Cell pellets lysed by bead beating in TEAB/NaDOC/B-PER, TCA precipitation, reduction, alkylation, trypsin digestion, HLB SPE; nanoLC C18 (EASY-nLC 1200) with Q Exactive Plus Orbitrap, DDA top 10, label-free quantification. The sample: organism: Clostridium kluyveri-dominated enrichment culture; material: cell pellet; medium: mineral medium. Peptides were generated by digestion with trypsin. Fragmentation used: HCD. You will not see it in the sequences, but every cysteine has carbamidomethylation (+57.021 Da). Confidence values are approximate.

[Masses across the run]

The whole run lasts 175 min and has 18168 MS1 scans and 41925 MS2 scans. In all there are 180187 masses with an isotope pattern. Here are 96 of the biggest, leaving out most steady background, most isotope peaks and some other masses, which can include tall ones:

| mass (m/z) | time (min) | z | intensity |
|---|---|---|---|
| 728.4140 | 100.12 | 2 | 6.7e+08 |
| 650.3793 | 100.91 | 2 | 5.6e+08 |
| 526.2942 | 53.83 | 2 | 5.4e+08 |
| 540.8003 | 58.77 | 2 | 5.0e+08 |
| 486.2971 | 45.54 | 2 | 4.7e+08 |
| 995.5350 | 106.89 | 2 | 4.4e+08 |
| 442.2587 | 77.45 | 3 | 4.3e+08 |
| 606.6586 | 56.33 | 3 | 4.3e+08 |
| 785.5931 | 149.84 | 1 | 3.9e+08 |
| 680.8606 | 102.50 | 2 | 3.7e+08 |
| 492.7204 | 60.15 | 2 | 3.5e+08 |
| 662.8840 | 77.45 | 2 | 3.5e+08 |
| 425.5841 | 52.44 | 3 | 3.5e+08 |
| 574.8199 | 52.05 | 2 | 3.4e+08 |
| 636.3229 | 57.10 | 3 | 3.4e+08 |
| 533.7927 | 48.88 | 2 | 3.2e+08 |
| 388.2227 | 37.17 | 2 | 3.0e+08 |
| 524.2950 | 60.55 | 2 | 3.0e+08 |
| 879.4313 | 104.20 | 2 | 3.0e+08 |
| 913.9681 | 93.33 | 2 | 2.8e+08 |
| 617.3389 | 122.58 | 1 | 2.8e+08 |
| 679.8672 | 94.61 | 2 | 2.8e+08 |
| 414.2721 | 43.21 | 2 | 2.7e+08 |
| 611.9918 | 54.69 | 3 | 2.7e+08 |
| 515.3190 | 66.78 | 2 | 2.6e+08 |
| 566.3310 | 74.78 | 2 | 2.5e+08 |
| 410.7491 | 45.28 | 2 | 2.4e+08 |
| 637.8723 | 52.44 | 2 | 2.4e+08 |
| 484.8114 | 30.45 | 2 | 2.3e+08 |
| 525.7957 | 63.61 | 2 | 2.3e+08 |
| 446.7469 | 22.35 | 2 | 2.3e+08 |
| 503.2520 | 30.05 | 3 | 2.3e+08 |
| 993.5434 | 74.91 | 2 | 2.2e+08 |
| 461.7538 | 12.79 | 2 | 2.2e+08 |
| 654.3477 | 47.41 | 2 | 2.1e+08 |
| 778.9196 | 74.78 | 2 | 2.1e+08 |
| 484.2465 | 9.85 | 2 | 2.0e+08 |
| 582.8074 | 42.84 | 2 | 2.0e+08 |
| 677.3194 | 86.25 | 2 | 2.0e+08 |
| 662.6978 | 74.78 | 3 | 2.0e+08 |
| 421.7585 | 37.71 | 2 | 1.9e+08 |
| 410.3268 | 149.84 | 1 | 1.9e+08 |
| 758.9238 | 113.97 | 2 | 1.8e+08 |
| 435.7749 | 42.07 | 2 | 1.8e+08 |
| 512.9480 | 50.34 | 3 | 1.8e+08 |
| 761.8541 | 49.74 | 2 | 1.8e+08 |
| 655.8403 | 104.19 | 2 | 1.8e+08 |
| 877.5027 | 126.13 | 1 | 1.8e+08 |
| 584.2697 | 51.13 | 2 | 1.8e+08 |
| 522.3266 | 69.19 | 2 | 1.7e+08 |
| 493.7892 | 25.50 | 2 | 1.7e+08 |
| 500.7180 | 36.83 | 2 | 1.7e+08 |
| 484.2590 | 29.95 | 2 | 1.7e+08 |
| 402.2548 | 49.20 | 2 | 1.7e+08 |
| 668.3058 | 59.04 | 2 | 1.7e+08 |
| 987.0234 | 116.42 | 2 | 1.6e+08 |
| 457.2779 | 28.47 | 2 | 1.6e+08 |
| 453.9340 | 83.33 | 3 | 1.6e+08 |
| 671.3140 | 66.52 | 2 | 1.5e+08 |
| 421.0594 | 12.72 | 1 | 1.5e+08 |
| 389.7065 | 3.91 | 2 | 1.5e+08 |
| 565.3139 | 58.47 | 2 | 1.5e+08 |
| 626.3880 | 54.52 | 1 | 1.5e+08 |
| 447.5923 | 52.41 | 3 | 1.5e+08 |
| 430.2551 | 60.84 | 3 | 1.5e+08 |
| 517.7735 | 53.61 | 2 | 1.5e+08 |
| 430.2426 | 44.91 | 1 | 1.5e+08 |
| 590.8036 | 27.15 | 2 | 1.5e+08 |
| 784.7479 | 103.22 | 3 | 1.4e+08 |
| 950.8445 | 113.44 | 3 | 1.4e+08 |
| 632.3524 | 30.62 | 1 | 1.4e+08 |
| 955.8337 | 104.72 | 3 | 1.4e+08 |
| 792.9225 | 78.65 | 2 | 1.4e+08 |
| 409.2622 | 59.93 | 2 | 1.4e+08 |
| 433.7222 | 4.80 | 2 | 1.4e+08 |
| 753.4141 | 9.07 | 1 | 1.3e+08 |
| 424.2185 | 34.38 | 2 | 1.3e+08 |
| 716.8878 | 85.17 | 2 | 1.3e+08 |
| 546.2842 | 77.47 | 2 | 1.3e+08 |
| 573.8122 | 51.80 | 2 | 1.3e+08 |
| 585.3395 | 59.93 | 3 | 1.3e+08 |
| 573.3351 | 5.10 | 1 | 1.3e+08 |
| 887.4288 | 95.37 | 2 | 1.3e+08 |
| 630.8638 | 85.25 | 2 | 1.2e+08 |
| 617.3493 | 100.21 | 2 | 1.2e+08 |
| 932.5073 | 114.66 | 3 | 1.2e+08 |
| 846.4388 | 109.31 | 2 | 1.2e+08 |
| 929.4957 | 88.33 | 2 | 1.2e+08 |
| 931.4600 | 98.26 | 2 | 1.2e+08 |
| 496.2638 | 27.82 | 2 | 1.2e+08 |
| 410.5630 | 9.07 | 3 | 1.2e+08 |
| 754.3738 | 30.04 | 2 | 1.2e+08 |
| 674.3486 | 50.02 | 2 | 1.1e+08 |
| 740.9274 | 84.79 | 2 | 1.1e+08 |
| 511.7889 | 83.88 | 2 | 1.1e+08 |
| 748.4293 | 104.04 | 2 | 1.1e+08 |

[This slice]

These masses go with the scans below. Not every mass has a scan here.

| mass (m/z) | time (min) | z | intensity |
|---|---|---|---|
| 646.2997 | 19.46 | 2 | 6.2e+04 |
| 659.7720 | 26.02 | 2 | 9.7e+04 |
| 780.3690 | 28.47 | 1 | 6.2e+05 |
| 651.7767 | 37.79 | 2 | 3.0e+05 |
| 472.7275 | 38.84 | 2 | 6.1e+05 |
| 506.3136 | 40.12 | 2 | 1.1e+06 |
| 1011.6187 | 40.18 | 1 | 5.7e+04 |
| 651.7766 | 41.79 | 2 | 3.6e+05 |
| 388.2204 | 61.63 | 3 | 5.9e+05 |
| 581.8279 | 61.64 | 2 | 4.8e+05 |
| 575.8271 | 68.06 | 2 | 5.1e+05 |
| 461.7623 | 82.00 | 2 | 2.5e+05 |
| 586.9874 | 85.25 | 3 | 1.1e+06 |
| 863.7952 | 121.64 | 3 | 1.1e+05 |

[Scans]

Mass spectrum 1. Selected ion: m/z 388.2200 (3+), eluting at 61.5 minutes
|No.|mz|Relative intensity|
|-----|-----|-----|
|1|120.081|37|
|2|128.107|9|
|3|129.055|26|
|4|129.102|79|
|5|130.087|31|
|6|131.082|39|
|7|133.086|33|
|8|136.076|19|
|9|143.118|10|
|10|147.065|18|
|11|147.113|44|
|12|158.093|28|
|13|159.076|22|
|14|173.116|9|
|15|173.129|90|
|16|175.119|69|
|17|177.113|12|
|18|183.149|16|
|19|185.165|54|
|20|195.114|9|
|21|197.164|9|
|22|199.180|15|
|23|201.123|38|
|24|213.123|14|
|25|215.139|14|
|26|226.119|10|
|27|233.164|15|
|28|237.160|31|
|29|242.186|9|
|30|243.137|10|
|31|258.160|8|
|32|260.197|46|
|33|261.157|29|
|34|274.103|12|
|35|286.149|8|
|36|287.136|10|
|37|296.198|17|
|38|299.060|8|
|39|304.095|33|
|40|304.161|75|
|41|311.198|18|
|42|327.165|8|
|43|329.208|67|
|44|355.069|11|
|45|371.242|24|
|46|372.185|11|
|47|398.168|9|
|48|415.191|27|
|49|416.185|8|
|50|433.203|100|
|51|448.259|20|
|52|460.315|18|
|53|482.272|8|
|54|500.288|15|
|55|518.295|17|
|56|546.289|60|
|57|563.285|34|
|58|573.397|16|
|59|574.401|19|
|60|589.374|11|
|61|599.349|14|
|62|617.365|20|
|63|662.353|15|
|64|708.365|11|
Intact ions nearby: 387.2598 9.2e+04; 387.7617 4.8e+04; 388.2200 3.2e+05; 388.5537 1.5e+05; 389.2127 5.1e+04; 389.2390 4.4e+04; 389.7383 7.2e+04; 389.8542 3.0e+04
Likeliest peptide: KFLEVLEER
Probability: 99%
Not ruled out: none
Ion assignments: F immonium (120.081), y1-NH3 (158.093), y1 (175.119), b2-H2O (258.160), y2-H2O (286.149), y2-NH3 (287.136), y2 (304.161), b3-H2O (371.242), y3-H2O (415.191), y3 (433.203), b4-H2O (500.288), b4 (518.295), y4 (546.289), a5 (589.374), b5-H2O (599.349), b5 (617.365)

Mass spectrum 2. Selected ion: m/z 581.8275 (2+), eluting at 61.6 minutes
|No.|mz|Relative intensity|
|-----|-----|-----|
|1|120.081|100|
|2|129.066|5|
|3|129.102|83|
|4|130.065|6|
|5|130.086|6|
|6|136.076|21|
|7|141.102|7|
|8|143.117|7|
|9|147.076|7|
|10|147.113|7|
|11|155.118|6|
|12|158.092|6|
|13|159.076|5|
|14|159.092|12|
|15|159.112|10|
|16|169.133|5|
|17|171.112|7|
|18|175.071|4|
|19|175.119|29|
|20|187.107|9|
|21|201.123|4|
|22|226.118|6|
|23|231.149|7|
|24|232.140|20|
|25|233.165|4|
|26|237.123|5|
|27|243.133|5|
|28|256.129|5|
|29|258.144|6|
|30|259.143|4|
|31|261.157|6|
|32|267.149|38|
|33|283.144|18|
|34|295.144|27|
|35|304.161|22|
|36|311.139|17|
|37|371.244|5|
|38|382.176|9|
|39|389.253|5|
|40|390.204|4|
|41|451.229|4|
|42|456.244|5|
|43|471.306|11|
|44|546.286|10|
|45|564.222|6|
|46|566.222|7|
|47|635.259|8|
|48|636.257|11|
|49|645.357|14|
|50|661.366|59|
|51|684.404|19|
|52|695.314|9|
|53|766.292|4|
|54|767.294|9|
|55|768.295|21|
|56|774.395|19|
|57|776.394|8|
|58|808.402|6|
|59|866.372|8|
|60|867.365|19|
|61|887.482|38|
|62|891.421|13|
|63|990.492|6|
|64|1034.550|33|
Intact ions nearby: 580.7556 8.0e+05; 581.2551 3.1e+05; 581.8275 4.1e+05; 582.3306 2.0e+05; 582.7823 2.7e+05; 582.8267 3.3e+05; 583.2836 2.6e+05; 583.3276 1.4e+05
Same neutral mass as scan 1, in a different charge state and at about the same time. The peaks in common include that scan's y1, y2 and y4.
Likeliest peptide: KFLEVLEER
Probability: 99%
Not ruled out: none
Ion assignments: F immonium (120.081), y1-NH3 (158.092), y1 (175.119), b2-NH3 (259.143), y2 (304.161), b3-H2O (371.244), b3 (389.253), int(FLE) (390.204), y4 (546.286), y5 (645.357), y6 (774.395), y7 (887.482), y8 (1034.550)

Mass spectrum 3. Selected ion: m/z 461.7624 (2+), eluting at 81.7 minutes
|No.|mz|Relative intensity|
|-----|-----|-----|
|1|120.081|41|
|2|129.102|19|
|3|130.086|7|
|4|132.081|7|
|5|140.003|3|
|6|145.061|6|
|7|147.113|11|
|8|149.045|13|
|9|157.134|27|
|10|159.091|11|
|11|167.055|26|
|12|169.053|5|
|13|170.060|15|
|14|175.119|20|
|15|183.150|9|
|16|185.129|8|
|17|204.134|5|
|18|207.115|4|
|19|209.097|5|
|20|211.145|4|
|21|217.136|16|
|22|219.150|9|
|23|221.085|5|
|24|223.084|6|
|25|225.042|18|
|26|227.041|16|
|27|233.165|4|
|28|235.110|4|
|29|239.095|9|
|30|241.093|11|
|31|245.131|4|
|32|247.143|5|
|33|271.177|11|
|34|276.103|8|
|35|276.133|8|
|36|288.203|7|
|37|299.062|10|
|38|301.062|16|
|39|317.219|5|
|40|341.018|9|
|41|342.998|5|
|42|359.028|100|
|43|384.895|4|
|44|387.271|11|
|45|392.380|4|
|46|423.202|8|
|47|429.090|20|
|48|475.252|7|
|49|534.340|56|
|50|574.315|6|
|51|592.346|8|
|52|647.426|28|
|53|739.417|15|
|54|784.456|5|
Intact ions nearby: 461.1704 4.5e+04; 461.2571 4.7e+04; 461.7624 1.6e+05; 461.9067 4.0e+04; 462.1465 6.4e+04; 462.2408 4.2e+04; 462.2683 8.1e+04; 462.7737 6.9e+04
Likeliest peptide: SGMIFVLR
Probability: 99%
Not ruled out: none
Ion assignments: F immonium (120.081), b2 (145.061), y1 (175.119), y2-NH3 (271.177), b3 (276.103), y2 (288.203), y3 (387.271), y4 (534.340), y5 (647.426)

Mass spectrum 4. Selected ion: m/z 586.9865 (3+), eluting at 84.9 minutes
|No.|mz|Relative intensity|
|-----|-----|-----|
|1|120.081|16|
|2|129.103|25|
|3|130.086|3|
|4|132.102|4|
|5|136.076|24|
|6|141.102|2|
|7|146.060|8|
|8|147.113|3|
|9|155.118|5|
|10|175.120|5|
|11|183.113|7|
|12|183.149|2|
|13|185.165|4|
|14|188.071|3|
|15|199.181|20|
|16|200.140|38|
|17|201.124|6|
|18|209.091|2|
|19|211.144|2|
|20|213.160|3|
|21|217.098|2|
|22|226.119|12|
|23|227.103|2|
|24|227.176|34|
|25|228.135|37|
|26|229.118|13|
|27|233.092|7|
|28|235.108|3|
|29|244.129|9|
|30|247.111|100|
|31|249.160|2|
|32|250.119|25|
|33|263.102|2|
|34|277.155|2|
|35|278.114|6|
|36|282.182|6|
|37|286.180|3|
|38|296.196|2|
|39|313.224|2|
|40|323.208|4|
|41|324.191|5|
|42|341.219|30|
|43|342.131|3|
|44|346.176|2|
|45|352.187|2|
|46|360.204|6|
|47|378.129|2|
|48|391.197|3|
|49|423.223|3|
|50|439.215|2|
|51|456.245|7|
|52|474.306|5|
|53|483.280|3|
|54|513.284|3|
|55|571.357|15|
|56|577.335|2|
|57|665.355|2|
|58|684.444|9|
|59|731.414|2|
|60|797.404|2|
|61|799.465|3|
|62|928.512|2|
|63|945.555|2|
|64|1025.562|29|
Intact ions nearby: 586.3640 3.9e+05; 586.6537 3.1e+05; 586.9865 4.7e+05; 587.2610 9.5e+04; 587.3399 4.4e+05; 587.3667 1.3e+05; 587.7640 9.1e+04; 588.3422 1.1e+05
Likeliest peptide: NYIVDKPEDLPSIVR isolated at M+1
Probability: 99%
Not ruled out: none
Ion assignments: Y immonium (136.076), y1 (175.120), a2 (250.119), b2 (278.114), y5++ (286.180), int(PED) (342.131), b3 (391.197), y8-NH3++ (456.245), y4 (474.306), y9++ (513.284), y5 (571.357), y10++ (577.335), y6 (684.444), y7 (799.465), y8 (928.512), y9 (1025.562)

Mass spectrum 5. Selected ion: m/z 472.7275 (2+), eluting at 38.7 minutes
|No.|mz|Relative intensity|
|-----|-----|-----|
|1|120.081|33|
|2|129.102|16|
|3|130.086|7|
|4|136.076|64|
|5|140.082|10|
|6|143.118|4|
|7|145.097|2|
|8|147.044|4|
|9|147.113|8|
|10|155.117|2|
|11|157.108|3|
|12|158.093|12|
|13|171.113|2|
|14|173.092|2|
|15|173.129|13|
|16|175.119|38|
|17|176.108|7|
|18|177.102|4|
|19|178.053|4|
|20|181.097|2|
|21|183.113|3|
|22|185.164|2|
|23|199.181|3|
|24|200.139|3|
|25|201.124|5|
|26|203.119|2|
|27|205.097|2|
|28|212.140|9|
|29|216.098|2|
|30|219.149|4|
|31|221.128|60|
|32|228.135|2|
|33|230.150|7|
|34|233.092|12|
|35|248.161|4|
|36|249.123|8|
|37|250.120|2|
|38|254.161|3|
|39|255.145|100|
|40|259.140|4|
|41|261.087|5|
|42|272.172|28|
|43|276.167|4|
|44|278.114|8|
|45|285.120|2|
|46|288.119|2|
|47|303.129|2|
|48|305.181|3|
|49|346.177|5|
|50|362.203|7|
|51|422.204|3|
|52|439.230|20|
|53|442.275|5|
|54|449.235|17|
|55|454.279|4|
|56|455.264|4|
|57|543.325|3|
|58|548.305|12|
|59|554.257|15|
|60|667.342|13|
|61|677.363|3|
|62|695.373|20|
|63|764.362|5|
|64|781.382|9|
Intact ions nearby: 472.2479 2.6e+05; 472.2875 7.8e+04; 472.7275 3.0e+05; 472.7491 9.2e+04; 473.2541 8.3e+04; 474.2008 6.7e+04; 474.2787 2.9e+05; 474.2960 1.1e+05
Likeliest peptide: YNIDYTR
Probability: 99%
Not ruled out: none
Ion assignments: Y immonium (136.076), y1-H2O (157.108), y1-NH3 (158.093), y1 (175.119), a2 (250.120), y2-NH3 (259.140), b2-NH3 (261.087), y2 (276.167), b2 (278.114), y3-NH3 (422.204), y3 (439.230), y4 (554.257), y5 (667.342), y6-NH3 (764.362), y6 (781.382)

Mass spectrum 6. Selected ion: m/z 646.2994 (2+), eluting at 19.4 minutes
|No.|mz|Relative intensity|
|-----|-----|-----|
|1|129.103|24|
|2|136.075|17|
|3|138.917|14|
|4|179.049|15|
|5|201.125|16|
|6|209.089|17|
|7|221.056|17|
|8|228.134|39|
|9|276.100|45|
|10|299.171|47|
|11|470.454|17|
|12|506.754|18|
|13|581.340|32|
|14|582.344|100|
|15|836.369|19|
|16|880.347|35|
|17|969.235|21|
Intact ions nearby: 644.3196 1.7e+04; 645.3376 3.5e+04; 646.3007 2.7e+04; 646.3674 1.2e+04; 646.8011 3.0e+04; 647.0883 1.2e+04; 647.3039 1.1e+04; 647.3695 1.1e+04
Likeliest peptide: LNAISQNCEDK
Probability: 80%
Not ruled out: none
Ion assignments: y1-H2O (129.103), b2 (228.134), b3 (299.171), y7 (880.347)

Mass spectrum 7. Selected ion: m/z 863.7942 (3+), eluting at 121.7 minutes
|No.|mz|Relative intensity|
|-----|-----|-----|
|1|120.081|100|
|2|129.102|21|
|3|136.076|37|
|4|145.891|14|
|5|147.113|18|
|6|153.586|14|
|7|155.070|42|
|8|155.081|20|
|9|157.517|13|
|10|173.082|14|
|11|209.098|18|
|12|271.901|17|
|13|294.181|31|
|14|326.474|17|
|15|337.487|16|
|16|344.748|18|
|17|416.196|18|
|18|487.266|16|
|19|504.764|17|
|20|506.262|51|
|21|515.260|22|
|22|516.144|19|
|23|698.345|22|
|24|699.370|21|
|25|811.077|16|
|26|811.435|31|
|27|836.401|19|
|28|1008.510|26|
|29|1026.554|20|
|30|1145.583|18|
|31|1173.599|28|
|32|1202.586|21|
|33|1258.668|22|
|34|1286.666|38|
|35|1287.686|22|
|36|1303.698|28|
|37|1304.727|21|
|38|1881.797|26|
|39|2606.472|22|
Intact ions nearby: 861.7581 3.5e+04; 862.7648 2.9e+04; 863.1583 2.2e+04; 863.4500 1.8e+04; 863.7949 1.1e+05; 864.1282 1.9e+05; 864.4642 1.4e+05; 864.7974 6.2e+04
Likeliest peptide: RPTVEDLQSFIPGFNVIAVPDFK
Probability: 90%
Not ruled out: none
Ion assignments: F immonium (120.081), y1-H2O (129.102), y1 (147.113), int(PG) (155.081), y2 (294.181), int(PGFN) (416.196), b9-H2O++ (504.764), y4 (506.262), int(PGFNV) (515.260), b6 (698.345), b7 (811.435), b9-H2O (1008.510), b10 (1173.599), b11 (1286.666), y12 (1303.698)

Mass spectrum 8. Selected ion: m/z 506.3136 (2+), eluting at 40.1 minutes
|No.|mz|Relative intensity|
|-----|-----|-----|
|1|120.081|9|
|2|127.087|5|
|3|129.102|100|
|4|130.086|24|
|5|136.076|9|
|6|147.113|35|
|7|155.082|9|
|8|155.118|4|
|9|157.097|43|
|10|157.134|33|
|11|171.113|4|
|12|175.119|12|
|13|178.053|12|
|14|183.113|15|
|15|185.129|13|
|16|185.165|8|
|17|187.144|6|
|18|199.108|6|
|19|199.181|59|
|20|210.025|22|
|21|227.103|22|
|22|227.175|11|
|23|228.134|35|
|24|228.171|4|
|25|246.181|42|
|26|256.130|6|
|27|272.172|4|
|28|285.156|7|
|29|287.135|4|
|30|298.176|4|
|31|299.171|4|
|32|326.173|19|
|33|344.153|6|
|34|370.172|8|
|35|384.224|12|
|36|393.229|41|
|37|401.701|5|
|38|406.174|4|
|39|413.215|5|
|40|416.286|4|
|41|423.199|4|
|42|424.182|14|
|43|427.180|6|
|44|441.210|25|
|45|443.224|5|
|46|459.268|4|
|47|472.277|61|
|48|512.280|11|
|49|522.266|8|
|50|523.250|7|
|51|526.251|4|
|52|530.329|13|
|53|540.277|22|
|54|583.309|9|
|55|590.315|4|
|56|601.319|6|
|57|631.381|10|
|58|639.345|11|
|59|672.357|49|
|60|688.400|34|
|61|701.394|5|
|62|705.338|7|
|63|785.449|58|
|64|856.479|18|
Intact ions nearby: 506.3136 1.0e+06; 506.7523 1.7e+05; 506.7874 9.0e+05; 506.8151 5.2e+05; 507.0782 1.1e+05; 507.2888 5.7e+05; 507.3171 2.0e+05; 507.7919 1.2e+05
Likeliest peptide: ILPGTNAVVK
Probability: 99%
Not ruled out: none
Ion assignments: y1-H2O (129.102), y1-NH3 (130.086), y1 (147.113), a2 (199.181), b2 (227.175), y2-H2O (228.171), y2 (246.181), int(PGT) (256.130), int(NAV) (285.156), int(TNA) (287.135), int(PGTN) (370.172), y8-H2O++ (384.224), y8++ (393.229), y4 (416.286), int(PGTNA) (441.210), y5 (530.329), int(PGTNAV) (540.277), y6 (631.381), y7 (688.400), y8 (785.449)
Further peaks fit a co-eluting peptide: GVAIAEPEVK, 2+, precursor 506.79. Ions: b2 (157.097), b3 (228.134), y4 (472.277), y5 (601.319), y6 (672.357), y8 (856.479)

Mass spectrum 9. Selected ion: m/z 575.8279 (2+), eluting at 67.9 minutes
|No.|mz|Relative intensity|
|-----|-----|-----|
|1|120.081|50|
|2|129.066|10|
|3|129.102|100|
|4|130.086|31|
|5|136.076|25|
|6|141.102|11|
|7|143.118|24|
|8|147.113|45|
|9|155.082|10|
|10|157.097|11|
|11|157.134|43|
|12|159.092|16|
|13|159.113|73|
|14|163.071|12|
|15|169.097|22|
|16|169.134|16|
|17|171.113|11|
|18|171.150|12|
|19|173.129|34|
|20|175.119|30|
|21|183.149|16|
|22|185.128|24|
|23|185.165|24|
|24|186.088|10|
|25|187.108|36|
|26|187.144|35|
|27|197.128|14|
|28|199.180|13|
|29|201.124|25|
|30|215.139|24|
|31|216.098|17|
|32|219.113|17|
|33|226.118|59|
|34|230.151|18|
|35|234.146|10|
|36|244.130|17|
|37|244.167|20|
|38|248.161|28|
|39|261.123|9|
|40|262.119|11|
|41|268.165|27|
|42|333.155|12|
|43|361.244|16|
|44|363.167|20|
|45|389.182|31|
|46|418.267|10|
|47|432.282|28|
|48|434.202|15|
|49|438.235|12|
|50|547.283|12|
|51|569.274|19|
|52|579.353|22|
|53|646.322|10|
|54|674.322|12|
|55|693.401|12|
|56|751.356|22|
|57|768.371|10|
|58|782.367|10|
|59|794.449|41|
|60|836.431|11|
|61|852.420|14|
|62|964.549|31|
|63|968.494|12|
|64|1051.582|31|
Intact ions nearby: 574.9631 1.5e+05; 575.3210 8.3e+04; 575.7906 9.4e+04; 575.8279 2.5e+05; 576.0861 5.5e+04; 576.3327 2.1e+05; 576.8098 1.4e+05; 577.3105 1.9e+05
Likeliest peptide: VSGLTNFAITK
Probability: 99%
Not ruled out: none
Ion assignments: F immonium (120.081), y1-H2O (129.102), y1-NH3 (130.086), y1 (147.113), a2 (159.113), b2-H2O (169.097), b2 (187.108), b3-H2O (226.118), y2-H2O (230.151), b3 (244.130), y2 (248.161), int(NFA) (333.155), y3 (361.244), int(TNF) (363.167), y4 (432.282), int(TNFA) (434.202), y5 (579.353), y6 (693.401), y7 (794.449), y9 (964.549), y10 (1051.582)

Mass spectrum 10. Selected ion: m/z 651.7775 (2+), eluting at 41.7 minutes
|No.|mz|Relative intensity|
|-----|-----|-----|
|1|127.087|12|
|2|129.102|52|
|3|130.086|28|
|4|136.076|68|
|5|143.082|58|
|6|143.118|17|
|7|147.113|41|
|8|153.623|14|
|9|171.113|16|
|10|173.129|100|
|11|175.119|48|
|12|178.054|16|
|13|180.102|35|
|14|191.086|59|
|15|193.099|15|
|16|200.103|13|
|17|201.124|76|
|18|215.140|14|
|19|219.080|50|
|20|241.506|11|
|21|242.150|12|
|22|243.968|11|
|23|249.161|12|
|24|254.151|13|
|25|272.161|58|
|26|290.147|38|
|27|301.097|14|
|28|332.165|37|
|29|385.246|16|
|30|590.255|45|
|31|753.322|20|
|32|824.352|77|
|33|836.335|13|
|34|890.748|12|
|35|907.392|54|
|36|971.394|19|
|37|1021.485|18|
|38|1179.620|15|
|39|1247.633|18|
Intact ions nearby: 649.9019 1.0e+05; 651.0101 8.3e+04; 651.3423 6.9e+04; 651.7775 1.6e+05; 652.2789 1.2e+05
Likeliest peptide: SMIM[Oxidation]AYGQDDR
Probability: 99%
Not ruled out: none
Ion assignments: Y immonium (136.076), y1 (175.119), a2 (191.086), b2 (219.080), y2 (290.147), b3 (332.165), y5 (590.255), y6 (753.322), y7 (824.352), y8-CH4SO (907.392), y8 (971.394)

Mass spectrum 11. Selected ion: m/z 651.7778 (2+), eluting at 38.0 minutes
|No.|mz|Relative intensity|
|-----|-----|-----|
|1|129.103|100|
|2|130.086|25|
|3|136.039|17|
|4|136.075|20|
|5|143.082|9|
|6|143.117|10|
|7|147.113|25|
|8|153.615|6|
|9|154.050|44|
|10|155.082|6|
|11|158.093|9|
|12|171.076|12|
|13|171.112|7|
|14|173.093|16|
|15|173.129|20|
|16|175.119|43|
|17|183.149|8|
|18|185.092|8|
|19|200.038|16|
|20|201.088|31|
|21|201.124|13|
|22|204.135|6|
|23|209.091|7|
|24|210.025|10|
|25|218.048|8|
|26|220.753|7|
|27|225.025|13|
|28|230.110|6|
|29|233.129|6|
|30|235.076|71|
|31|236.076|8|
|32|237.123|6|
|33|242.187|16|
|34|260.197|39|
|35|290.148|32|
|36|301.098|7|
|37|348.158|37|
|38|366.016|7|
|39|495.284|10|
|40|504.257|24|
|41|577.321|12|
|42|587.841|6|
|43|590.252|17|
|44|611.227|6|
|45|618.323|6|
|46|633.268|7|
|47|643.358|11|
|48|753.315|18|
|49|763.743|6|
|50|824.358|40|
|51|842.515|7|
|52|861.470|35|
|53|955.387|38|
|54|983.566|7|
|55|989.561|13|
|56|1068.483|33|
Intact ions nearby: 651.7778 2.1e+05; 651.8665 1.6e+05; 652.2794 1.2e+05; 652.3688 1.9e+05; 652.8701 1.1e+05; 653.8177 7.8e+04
The same precursor as scan 10, but 4 min earlier. A modification may sit on another residue here, which would move the fragments between the two sites. Shared peaks include that scan's y1, y2, y5, y6 and y7.
Likeliest peptide: SM[Oxidation]IMAYGQDDR
Probability: 99%
Not ruled out: none
Ion assignments: Y immonium (136.075), y1-NH3 (158.093), b2-CH4SO (171.076), y1 (175.119), b2 (235.076), y2 (290.148), b3 (348.158), y5 (590.252), y6 (753.315), y7 (824.358), y8 (955.387), y9 (1068.483)

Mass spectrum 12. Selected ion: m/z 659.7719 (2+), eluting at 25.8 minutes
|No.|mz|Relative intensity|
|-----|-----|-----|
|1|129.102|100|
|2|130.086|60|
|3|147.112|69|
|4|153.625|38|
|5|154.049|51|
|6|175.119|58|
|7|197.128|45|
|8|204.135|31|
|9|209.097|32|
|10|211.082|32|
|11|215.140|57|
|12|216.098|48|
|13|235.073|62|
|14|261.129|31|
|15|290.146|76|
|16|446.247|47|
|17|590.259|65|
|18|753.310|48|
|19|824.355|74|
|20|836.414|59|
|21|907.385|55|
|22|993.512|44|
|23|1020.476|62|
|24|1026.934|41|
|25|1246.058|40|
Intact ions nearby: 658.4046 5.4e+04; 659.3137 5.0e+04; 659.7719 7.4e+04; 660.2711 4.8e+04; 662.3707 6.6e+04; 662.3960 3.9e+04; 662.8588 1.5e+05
Compared with scan 11, this peptide measures about 15.99 Da heavier. The peaks in common include that scan's b2, y1, y2, y5, y6 and y7.
Likeliest peptide: SM[Oxidation]IM[Oxidation]AYGQDDR
Probability: 99%
Not ruled out: none
Ion assignments: y1 (175.119), b2 (235.073), y2 (290.146), y5 (590.259), y6 (753.310), y7 (824.355), y8-CH4SO (907.385), y9-CH4SO (1020.476)

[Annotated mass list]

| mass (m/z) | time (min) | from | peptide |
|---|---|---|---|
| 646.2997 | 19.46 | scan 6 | LNAISQNCEDK (uncertain) |
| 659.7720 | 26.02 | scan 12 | SM[Oxidation]IM[Oxidation]AYGQDDR |
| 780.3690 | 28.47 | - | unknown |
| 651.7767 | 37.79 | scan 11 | SM[Oxidation]IMAYGQDDR |
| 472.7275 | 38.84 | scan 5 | YNIDYTR |
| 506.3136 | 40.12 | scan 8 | ILPGTNAVVK |
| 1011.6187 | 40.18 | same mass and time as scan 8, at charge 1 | ILPGTNAVVK |
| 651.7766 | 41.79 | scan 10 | SMIM[Oxidation]AYGQDDR |
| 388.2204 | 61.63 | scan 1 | KFLEVLEER |
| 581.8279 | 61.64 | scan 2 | KFLEVLEER |
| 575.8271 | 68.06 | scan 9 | VSGLTNFAITK |
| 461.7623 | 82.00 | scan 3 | SGMIFVLR |
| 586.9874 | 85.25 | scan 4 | NYIVDKPEDLPSIVR isolated at M+1 |
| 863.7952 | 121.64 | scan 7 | RPTVEDLQSFIPGFNVIAVPDFK |